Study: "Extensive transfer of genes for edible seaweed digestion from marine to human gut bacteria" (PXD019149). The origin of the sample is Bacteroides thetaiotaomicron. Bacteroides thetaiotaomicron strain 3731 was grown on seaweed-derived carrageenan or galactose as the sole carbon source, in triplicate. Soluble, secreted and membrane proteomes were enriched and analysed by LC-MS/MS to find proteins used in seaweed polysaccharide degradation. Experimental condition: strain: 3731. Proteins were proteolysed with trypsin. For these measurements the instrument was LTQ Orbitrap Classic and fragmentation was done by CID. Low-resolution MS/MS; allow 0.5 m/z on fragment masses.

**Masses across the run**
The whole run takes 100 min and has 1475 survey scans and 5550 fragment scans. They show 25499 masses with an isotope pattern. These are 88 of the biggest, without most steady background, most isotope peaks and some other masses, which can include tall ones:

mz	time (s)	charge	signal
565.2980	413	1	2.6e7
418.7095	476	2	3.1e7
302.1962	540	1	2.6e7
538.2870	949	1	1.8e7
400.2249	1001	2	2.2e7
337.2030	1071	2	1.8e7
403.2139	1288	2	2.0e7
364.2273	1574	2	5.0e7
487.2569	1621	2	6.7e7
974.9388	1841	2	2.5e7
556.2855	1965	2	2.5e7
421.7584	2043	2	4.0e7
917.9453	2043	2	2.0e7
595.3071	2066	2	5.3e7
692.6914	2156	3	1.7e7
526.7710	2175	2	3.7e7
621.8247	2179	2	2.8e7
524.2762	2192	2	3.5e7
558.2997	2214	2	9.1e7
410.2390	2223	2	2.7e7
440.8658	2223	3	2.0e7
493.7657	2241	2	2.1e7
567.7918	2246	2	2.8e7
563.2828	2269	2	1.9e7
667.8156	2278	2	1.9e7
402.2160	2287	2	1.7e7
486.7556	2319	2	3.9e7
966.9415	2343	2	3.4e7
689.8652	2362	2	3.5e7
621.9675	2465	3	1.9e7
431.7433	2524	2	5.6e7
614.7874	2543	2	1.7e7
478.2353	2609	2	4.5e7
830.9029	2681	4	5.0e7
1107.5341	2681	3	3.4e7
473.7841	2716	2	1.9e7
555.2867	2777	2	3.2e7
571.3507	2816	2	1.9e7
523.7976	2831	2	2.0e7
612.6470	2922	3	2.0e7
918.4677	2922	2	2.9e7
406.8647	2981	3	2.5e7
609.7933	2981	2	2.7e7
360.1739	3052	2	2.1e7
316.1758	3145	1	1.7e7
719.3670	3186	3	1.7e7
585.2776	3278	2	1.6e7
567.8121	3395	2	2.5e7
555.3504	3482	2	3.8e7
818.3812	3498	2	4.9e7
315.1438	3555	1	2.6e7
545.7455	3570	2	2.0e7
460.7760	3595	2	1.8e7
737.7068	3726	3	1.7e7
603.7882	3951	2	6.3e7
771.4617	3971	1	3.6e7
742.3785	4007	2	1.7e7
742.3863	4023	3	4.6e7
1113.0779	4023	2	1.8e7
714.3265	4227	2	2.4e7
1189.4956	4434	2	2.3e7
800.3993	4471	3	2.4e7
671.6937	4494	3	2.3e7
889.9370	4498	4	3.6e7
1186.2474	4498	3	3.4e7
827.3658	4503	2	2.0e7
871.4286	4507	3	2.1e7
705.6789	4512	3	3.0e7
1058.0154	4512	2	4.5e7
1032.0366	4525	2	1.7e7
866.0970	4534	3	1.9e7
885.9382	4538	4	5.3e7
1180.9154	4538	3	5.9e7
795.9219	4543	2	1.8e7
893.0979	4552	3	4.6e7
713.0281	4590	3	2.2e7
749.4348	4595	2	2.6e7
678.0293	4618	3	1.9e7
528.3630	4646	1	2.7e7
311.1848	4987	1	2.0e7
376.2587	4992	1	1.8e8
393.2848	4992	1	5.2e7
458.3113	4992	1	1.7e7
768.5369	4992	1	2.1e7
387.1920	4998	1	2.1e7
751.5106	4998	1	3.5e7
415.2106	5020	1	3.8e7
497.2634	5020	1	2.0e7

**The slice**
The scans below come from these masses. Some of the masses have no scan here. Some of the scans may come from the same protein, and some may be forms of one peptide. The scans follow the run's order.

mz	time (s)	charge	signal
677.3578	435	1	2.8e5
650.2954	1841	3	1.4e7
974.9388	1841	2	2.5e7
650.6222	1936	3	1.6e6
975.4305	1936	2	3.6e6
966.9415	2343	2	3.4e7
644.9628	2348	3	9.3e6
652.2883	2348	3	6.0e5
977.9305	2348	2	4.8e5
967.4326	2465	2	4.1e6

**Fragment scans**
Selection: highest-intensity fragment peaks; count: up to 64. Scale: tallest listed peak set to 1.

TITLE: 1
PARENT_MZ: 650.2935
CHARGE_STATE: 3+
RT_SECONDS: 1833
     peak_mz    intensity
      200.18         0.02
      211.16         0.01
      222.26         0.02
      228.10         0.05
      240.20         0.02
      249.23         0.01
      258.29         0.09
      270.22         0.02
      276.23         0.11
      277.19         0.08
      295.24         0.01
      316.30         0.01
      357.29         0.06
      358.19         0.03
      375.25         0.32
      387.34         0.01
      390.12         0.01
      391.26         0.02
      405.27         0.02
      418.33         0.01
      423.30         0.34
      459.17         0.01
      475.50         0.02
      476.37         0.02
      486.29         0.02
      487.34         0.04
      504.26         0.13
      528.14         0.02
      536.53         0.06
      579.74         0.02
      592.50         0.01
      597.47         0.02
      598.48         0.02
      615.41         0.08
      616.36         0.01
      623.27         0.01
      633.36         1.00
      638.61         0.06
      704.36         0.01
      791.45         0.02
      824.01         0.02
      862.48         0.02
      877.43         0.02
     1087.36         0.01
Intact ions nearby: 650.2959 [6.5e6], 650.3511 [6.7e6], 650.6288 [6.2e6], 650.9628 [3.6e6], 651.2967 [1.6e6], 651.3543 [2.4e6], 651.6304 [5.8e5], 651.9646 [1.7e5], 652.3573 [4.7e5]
Call: GVQGM(ox)GESDPIASNDTAAGR - 90%
Protein: OmpA family protein (DW011_15625, A0A415LZ68)
Peak labels: y4-NH3 at 357.29 | b12^2+ at 579.74 | y8 at 791.45

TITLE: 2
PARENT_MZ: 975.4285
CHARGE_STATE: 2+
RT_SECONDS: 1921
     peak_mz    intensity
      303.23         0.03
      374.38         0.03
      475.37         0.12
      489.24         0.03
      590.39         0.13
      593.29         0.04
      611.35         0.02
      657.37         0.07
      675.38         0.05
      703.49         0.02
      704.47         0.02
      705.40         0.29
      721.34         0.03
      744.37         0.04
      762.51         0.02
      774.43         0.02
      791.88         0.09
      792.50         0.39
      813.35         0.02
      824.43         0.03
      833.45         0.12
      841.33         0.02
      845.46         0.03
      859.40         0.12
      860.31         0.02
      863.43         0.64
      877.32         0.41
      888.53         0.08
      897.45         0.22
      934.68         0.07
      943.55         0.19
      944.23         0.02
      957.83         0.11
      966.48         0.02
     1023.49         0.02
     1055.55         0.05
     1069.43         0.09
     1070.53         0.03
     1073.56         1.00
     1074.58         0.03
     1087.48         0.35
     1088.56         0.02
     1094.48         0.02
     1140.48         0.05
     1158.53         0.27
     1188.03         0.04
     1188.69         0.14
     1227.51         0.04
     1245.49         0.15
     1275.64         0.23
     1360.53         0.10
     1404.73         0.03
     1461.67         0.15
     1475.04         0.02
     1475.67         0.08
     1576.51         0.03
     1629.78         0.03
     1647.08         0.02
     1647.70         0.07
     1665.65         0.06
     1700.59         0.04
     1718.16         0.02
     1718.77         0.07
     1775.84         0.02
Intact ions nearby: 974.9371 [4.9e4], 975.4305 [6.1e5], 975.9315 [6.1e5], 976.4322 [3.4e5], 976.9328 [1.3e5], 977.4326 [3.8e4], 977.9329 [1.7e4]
Call: GVQGM(ox)GESDPIASN(deam)DTAAGR - 99%
Protein: OmpA family protein (DW011_15625, A0A415LZ68)
Peak labels: y3 at 303.23 | y4 at 374.38 | y5 at 475.37 | b5 at 489.24 | y6 at 590.39 | b7-H2O at 657.37 | b7 at 675.38 | y7 at 705.40 | b8-H2O at 744.37 | b8 at 762.51 | y8-H2O at 774.43 | y8 at 792.50 | y17^2+ at 833.45 | y9-H2O at 845.46 | b9-H2O at 859.40 | y9 at 863.43 | b9 at 877.32 | y18-H2O^2+ at 888.53 | y18^2+ at 897.45 | p-H2O^2+ at 966.48 | y11-H2O at 1055.55 | b11-H2O at 1069.43 | y11 at 1073.56 | y11 M+1 at 1074.58 | b11 at 1087.48 | b11 M+1 at 1088.56 | b12-H2O at 1140.48 | b12 at 1158.53 | y12 at 1188.69 | b13-H2O at 1227.51 | b13 at 1245.49 | y13 at 1275.64 | b14 at 1360.53 | y14 at 1404.73 | y15 at 1461.67 | b15 at 1475.67 | b17-H2O at 1629.78 | y17 at 1665.65 | b18 at 1718.77

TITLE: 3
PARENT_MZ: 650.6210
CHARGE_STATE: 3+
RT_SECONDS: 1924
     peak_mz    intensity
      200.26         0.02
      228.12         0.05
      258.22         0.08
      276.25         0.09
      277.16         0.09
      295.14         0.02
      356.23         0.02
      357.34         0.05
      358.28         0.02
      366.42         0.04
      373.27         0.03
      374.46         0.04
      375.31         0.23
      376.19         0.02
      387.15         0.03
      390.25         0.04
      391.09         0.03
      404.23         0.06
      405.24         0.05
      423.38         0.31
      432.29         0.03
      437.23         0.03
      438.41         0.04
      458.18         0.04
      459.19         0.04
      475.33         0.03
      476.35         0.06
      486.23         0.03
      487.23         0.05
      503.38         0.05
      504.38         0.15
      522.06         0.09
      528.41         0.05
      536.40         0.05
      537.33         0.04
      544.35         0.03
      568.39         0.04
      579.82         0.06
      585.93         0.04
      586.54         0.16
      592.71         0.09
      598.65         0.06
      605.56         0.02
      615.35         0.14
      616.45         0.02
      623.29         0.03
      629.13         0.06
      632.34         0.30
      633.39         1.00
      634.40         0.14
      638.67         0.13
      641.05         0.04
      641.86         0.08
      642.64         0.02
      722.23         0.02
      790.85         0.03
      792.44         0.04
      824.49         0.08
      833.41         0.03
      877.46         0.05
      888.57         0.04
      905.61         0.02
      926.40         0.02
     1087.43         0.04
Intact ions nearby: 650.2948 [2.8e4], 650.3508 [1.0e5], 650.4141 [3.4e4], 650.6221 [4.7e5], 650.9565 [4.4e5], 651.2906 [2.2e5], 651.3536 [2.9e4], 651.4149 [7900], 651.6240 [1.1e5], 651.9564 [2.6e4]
The same neutral mass as scan 2, at another charge and at about the same time. Shared peaks include scan 2's b9, b11, y5, y8 and y17^2+.
Call: GVQGM(ox)GESDPIASN(deam)DTAAGR - 75%; something else - 25%
Protein: OmpA family protein (DW011_15625, A0A415LZ68), if the peptide is right
Peak labels: y4-H2O at 356.23 | y5 at 475.33 | b13^2+ at 623.29 | y13^2+ at 638.67 | y8 at 792.44 | b17^2+ or y17-H2O^2+ at 824.49 | y17^2+ at 833.41 | b9 at 877.46 | b11 at 1087.43

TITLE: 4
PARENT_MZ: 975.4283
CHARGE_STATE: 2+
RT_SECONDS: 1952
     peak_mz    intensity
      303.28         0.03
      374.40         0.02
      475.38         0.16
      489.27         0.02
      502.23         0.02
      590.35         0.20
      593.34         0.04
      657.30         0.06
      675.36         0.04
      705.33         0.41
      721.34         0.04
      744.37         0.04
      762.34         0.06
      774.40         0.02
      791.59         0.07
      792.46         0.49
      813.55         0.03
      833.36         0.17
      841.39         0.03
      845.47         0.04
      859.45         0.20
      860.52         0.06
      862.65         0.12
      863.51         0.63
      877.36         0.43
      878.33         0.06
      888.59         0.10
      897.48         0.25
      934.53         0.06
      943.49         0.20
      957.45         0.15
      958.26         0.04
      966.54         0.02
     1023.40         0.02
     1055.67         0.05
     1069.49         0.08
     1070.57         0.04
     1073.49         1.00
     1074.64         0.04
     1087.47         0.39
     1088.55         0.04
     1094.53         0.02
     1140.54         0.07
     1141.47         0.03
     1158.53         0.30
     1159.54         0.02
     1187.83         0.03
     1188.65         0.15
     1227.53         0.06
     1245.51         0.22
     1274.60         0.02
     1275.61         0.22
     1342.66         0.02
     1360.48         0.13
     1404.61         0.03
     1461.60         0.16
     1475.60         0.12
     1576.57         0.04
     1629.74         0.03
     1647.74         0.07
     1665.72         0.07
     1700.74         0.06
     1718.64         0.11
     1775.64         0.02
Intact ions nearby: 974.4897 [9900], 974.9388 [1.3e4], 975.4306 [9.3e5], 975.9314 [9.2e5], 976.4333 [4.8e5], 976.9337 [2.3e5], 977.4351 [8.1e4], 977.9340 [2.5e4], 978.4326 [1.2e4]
The same precursor as scan 2. Shared peaks include scan 2's y11, y12, y13, y14, y15, y17, y17^2+ and y18^2+.
Call: GVQGM(ox)GESDPIASN(deam)DTAAGR - 99%
Protein: OmpA family protein (DW011_15625, A0A415LZ68)
Peak labels: y3 at 303.28 | y4 at 374.40 | y5 at 475.38 | b5 at 489.27 | y6 at 590.35 | b7-H2O at 657.30 | b7 at 675.36 | y7 at 705.33 | b8-H2O at 744.37 | b8 at 762.34 | y8-H2O at 774.40 | y8 at 792.46 | y17^2+ at 833.36 | y9-H2O at 845.47 | b9-H2O at 859.45 | b9-H2O M+1 at 860.52 | y9 at 863.51 | b9 at 877.36 | b9 M+1 at 878.33 | y18-H2O^2+ at 888.59 | y18^2+ at 897.48 | b10-NH3 at 957.45 | b10-NH3 M+1 at 958.26 | p-H2O^2+ at 966.54 | y11-H2O at 1055.67 | b11-H2O at 1069.49 | y11 at 1073.49 | y11 M+1 at 1074.64 | b11 at 1087.47 | b11 M+1 at 1088.55 | b12-H2O at 1140.54 | b12 at 1158.53 | b12 M+1 at 1159.54 | y12 at 1188.65 | b13-H2O at 1227.53 | b13 at 1245.51 | y13 at 1275.61 | b14-H2O at 1342.66 | b14 at 1360.48 | y14 at 1404.61 | y15 at 1461.60 | b15 at 1475.60 | b16 at 1576.57 | b17-H2O at 1629.74 | y17 at 1665.72 | b18-H2O at 1700.74 | b18 at 1718.64

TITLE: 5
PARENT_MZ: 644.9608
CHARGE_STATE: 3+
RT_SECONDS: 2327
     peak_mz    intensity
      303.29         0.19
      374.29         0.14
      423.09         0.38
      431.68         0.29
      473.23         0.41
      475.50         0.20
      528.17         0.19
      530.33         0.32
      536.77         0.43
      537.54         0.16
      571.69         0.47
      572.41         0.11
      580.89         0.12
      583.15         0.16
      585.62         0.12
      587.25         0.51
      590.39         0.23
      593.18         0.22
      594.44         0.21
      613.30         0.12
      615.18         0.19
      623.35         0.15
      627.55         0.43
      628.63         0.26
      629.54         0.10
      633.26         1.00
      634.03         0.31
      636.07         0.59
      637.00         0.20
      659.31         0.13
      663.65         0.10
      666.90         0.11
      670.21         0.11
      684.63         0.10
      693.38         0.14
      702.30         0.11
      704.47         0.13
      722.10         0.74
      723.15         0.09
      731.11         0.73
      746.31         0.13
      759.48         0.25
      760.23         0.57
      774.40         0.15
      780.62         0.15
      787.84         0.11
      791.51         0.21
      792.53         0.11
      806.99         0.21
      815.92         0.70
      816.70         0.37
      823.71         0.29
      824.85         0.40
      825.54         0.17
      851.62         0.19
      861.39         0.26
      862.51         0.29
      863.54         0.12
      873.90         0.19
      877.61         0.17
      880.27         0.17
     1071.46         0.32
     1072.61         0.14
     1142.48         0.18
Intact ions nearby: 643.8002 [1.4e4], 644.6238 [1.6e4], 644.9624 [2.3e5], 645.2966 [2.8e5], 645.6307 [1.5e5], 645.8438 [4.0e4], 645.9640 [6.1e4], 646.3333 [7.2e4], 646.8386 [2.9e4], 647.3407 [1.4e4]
Relative to scan 4, this peptide measures about 16.98 Da lighter. Recurring here: that scan's y3, y4 and y6. Moved by the same mass, divided by the ion's charge: that scan's y17^2+ to 824.85.
Call: GVQGMGESDPIASNDTAAGR - 99%
Protein: OmpA family protein (DW011_15625, A0A415LZ68)
Peak labels: y3 at 303.29 | y4 at 374.29 | b5 at 473.23 | b6 at 530.33 | b12^2+ at 571.69 | y6 at 590.39 | y12^2+ at 594.44 | b7 at 659.31 | y14^2+ at 702.30 | y7 at 704.47 | y15^2+ at 731.11 | b8 at 746.31 | y8-NH3 at 774.40 | b16^2+ at 780.62 | y8 at 791.51 | y8 M+1 at 792.53 | b17-H2O^2+ at 806.99 | b17^2+ at 815.92 | y17^2+ at 824.85 | b18^2+ at 851.62 | b9 at 861.39 | y9 at 862.51 | y9 M+1 at 863.54 | b11 at 1071.46 | b12 at 1142.48

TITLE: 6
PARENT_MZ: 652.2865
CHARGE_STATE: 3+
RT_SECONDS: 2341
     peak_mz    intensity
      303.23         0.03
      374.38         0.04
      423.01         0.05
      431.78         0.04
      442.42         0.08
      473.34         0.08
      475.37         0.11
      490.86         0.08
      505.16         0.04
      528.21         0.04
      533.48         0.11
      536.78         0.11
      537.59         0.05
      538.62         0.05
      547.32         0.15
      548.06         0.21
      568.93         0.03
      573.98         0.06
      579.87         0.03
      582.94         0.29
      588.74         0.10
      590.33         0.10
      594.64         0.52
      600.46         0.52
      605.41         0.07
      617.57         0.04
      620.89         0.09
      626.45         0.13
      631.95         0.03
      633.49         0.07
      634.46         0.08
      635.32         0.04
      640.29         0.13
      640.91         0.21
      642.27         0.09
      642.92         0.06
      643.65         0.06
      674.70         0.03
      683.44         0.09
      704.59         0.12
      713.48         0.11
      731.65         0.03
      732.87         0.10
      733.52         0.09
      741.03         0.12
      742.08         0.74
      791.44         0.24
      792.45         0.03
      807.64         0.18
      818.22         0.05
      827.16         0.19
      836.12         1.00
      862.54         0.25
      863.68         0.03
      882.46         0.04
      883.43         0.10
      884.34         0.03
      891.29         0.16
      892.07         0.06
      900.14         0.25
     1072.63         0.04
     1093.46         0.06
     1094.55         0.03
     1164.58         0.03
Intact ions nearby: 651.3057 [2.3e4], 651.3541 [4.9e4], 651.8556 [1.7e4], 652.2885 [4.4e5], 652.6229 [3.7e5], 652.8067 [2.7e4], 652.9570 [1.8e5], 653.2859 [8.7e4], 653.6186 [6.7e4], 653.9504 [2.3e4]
Compared with scan 5, this peptide measures about 21.98 Da heavier. The peaks in common include that scan's b5, y3, y4, y6, y8, y9 and y12^2+. Moved by the same mass, divided by the ion's charge: that scan's b9 to 883.43, b11 to 1093.46, b12 to 1164.58, b12^2+ to 582.94, y14^2+ to 713.48.
Call: GVQGMGESDPIASNDTAAGR and a sodium ion in place of a proton (+21.982 Da), position not fixed by the fragments - 90%
Protein: OmpA family protein (DW011_15625, A0A415LZ68)
Peak labels: y3 at 303.23 | y4 at 374.38 | y9^2+ at 431.78 | b9^2+ at 442.42 | b5 at 473.34 | y5 at 475.37 | b10^2+ at 490.86 | y11^2+ at 536.78 | b11^2+ at 547.32 | b12-H2O^2+ at 573.98 | b12^2+ at 582.94 | y6 at 590.33 | y12^2+ at 594.64 | b13^2+ at 626.45 | b14^2+ at 683.44 | y14-H2O^2+ or y7 at 704.59 | y14^2+ at 713.48 | b15^2+ at 741.03 | y15^2+ at 742.08 | y8 at 791.44 | y8 M+1 at 792.45 | y16^2+ at 807.64 | b17^2+ or y17-H2O^2+ at 827.16 | y17^2+ at 836.12 | y9 at 862.54 | y9 M+1 at 863.68 | b9 at 883.43 | b9 M+1 at 884.34 | b19^2+ or y18-H2O^2+ at 891.29 | y18^2+ at 900.14 | y11 at 1072.63 | b11 at 1093.46 | b11 M+1 at 1094.55 | b12 at 1164.58

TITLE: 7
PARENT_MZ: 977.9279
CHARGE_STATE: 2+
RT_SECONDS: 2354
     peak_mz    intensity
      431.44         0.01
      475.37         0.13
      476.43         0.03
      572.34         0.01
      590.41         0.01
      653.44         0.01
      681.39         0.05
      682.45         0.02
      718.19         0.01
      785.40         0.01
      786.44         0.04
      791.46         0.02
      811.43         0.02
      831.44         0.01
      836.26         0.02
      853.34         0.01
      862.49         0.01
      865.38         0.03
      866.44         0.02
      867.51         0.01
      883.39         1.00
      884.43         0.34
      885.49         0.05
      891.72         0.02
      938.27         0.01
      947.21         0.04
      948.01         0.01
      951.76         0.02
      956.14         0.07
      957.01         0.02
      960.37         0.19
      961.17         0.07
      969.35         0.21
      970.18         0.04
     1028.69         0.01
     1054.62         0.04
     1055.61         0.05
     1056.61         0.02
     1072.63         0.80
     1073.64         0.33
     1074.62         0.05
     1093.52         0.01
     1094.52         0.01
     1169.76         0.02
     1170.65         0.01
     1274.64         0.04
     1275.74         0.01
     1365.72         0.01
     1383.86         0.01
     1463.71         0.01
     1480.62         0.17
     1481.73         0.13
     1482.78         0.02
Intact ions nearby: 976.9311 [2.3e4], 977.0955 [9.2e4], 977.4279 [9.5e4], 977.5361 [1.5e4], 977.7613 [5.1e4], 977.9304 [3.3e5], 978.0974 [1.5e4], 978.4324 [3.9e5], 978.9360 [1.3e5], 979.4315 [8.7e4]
Call: GVQGMGESDPIASNDTAAGR and a sodium ion in place of a proton (+21.982 Da), position not fixed by the fragments - 40%; something else - 60%
Protein: OmpA family protein (DW011_15625, A0A415LZ68), if the peptide is right
Peak labels: y5 at 475.37 | y5 M+1 at 476.43 | y6 at 590.41 | b7 at 681.39 | b7 M+1 at 682.45 | y8 at 791.46 | y9 at 862.49 | b9-H2O at 865.38 | b9 at 883.39 | b9 M+1 at 884.43 | p-H2O^2+ at 969.35 | y11-H2O at 1054.62 | y11-NH3 at 1055.61 | y11-NH3 M+1 at 1056.61 | y11 at 1072.63 | y11 M+1 at 1073.64 | b11 at 1093.52 | y13 at 1274.64 | y13 M+1 at 1275.74 | b15 at 1480.62 | b15 M+1 at 1481.73

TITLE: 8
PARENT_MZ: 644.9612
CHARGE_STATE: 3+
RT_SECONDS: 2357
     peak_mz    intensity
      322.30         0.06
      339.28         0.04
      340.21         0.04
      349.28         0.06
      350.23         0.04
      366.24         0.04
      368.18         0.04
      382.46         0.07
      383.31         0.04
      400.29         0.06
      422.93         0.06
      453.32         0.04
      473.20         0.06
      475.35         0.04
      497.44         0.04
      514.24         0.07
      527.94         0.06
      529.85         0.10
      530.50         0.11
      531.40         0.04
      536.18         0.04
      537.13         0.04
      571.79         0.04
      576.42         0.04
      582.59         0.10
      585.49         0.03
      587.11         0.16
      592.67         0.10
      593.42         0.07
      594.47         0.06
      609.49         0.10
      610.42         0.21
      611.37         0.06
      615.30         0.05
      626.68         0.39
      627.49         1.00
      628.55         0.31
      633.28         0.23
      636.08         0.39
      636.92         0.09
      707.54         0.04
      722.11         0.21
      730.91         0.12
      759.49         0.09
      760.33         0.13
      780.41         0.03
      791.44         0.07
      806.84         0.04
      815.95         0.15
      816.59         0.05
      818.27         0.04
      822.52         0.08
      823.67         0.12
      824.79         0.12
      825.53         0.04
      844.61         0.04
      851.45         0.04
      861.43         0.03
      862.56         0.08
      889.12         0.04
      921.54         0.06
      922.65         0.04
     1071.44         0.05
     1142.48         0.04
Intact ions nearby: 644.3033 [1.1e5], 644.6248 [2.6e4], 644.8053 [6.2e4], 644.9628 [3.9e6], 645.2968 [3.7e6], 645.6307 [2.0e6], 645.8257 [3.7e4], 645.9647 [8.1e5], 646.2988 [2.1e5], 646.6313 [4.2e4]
Same precursor as scan 5. The peaks in common include that scan's b6, b9, b11, b12, y8, y9, y15^2+ and y17^2+.
Call: GVQGMGESDPIASNDTAAGR - 90%
Protein: OmpA family protein (DW011_15625, A0A415LZ68)
Peak labels: b5 at 473.20 | y5 at 475.35 | b6 at 530.50 | b6 M+1 at 531.40 | y15-H2O^2+ at 722.11 | y15^2+ at 730.91 | y8 at 791.44 | b17^2+ or y17-H2O^2+ at 815.95 | y17^2+ at 824.79 | b9 at 861.43 | y9 at 862.56 | y18^2+ at 889.12 | b11 at 1071.44 | b12 at 1142.48

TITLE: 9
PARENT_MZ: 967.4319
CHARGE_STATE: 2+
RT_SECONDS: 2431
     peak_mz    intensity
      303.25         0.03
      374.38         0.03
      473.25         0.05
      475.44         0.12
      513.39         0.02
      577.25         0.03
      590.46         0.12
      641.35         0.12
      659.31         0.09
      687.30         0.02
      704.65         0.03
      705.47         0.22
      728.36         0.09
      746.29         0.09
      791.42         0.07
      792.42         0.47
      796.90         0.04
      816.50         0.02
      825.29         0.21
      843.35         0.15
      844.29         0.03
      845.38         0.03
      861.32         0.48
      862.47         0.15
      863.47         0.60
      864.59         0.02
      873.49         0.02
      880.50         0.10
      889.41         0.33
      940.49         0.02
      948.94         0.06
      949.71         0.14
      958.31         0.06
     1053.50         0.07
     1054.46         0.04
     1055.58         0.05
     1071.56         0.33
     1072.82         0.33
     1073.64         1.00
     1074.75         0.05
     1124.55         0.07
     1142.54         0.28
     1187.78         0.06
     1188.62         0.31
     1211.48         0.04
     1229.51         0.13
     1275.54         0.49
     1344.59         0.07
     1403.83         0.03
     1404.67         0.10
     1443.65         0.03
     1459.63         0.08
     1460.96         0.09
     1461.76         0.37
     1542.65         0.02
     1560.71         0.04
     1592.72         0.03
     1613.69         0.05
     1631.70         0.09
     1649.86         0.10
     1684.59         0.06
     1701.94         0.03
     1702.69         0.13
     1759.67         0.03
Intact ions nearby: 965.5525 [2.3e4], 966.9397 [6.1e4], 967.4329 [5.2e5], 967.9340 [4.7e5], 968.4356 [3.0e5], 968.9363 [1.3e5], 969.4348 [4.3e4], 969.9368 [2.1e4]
Against scan 8, the neutral mass is about 0.99 Da heavier. Recurring here: scan 8's b5, b9, b11, b12, y5 and y18^2+.
Call: GVQGMGESDPIASN(deam)DTAAGR - 99%
Protein: OmpA family protein (DW011_15625, A0A415LZ68)
Peak labels: y3 at 303.25 | y4 at 374.38 | b5 at 473.25 | y5 at 475.44 | b6-NH3 at 513.39 | y6 at 590.46 | b7-H2O at 641.35 | b7 at 659.31 | y7-H2O at 687.30 | y7 at 705.47 | b8-H2O at 728.36 | b8 at 746.29 | y8 at 792.42 | y16^2+ at 796.90 | y17^2+ at 825.29 | b9-H2O at 843.35 | b9 at 861.32 | b9 M+1 at 862.47 | y9 at 863.47 | y9 M+1 at 864.59 | y18-H2O^2+ at 880.50 | y18^2+ at 889.41 | b10-H2O at 940.49 | b11-H2O at 1053.50 | y11-H2O at 1055.58 | b11 at 1071.56 | y11 at 1073.64 | y11 M+1 at 1074.75 | b12-H2O at 1124.55 | b12 at 1142.54 | y12 at 1188.62 | b13-H2O at 1211.48 | b13 at 1229.51 | y13 at 1275.54 | b14 at 1344.59 | y14 at 1404.67 | y15-H2O at 1443.65 | b15 at 1459.63 | y15 at 1461.76 | b16-H2O at 1542.65 | b16 at 1560.71 | y16 at 1592.72 | b17-H2O at 1613.69 | b17 at 1631.70 | y17 at 1649.86 | b18-H2O at 1684.59 | b18 at 1702.69

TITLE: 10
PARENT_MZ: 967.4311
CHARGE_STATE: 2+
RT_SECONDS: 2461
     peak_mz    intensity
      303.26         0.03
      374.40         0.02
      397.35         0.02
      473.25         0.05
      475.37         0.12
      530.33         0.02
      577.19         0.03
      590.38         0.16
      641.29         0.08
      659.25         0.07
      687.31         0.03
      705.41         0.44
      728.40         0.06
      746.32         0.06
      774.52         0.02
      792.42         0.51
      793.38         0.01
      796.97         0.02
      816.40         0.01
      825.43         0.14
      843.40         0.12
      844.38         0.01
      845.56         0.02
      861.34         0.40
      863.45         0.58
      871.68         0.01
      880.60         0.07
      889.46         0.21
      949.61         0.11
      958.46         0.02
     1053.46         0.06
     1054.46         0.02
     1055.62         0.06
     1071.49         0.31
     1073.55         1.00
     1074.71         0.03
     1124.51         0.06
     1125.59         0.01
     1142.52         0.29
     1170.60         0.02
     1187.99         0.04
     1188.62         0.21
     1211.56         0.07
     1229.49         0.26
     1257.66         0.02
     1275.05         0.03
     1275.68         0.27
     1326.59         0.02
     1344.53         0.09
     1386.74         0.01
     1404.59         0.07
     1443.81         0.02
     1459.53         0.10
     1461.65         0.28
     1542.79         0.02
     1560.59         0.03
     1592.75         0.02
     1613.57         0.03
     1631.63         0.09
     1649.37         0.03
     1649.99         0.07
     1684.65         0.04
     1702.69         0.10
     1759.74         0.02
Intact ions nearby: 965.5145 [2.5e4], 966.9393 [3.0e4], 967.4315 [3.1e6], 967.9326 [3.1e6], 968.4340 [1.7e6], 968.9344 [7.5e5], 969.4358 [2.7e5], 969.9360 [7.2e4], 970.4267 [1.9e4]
Same precursor as scan 9 and at about the same time. The peaks in common include scan 9's y12, y13, y14, y15, y16, y16^2+, y17^2+ and y18^2+.
Call: GVQGMGESDPIASN(deam)DTAAGR - 99%
Protein: OmpA family protein (DW011_15625, A0A415LZ68)
Peak labels: y3 at 303.26 | y4 at 374.40 | b5 at 473.25 | y5 at 475.37 | b6 at 530.33 | y6 at 590.38 | b7-H2O at 641.29 | b7 at 659.25 | y7-H2O at 687.31 | y7 at 705.41 | b8-H2O at 728.40 | b8 at 746.32 | y8-H2O at 774.52 | y8 at 792.42 | y8 M+1 at 793.38 | y16^2+ at 796.97 | y17^2+ at 825.43 | b9-H2O at 843.40 | y9-H2O at 845.56 | b9 at 861.34 | y9 at 863.45 | y18^2+ at 889.46 | b11-H2O at 1053.46 | y11-H2O at 1055.62 | b11 at 1071.49 | y11 at 1073.55 | y11 M+1 at 1074.71 | b12-H2O at 1124.51 | b12 at 1142.52 | y12-H2O at 1170.60 | y12 at 1188.62 | b13-H2O at 1211.56 | b13 at 1229.49 | y13-H2O at 1257.66 | y13 at 1275.68 | b14-H2O at 1326.59 | b14 at 1344.53 | y14 at 1404.59 | b15 at 1459.53 | y15 at 1461.65 | b16 at 1560.59 | y16 at 1592.75 | b17-H2O at 1613.57 | b17 at 1631.63 | b18-H2O at 1684.65 | b18 at 1702.69

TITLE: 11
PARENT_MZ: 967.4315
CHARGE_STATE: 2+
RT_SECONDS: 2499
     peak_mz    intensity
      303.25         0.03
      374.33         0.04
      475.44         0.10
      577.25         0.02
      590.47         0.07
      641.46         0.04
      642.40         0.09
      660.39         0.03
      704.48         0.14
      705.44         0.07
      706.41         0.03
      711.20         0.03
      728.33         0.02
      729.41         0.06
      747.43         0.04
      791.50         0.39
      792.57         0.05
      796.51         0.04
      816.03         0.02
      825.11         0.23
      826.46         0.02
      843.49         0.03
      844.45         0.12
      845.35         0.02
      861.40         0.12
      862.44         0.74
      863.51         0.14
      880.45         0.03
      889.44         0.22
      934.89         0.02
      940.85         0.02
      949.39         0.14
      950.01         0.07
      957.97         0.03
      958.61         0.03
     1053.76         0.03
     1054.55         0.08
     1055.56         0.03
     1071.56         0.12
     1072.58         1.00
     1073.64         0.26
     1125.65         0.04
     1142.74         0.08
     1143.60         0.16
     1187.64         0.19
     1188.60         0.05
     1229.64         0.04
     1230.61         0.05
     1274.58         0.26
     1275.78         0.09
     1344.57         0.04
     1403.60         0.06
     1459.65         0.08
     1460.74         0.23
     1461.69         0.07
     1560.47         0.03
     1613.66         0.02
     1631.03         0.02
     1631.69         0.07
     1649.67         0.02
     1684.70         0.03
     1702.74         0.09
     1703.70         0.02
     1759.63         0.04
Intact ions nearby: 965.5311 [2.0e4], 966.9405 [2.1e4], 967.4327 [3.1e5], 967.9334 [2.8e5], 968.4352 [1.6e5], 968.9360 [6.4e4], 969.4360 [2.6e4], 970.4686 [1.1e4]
The same precursor as scan 9. Shared peaks include that scan's b15, b18, y3, y4, y5, y6, y17 and y18^2+.
Call: GVQGMGESDPIASN(deam)DTAAGR - 65%; GVQ(deam)GMGESDPIASNDTAAGR - 25%
Protein: OmpA family protein (DW011_15625, A0A415LZ68)
Peak labels, assuming the first: y3 at 303.25 | y4 at 374.33 | y5 at 475.44 | y6 at 590.47 | b7-H2O at 641.46 | b7-NH3 at 642.40 | b8-H2O at 728.33 | b8-NH3 at 729.41 | b9-H2O at 843.49 | b9-NH3 at 844.45 | b9-NH3 M+1 at 845.35 | b9 at 861.40 | y18^2+ at 889.44 | b11-H2O at 1053.76 | b11-NH3 at 1054.55 | b11 at 1071.56 | b12-NH3 at 1125.65 | b12 at 1142.74 | b13 at 1229.64 | b14 at 1344.57 | b15 at 1459.65 | b17-H2O at 1613.66 | y17 at 1649.67 | b18-H2O at 1684.70 | b18 at 1702.74 | b18 M+1 at 1703.70

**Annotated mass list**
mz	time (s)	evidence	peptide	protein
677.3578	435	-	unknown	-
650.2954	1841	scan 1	GVQGM(ox)GESDPIASNDTAAGR	OmpA family protein (A0A415LZ68)
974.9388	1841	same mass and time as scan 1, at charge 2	GVQGM(ox)GESDPIASNDTAAGR	OmpA family protein (A0A415LZ68)
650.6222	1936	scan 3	GVQGM(ox)GESDPIASN(deam)DTAAGR (uncertain)	OmpA family protein (A0A415LZ68), if the peptide is right
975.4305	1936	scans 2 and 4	GVQGM(ox)GESDPIASN(deam)DTAAGR	OmpA family protein (A0A415LZ68)
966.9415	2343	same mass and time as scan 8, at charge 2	GVQGMGESDPIASNDTAAGR	OmpA family protein (A0A415LZ68)
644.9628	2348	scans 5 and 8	GVQGMGESDPIASNDTAAGR	OmpA family protein (A0A415LZ68)
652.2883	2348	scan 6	GVQGMGESDPIASNDTAAGR and a sodium ion in place of a proton (+21.982 Da), position not fixed by the fragments	OmpA family protein (A0A415LZ68)
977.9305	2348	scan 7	GVQGMGESDPIASNDTAAGR + a sodium ion in place of a proton (+21.982 Da) (site open) (only a guess)	OmpA family protein (A0A415LZ68), if the peptide is right
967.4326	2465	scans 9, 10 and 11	GVQGMGESDPIASN(deam)DTAAGR	OmpA family protein (A0A415LZ68)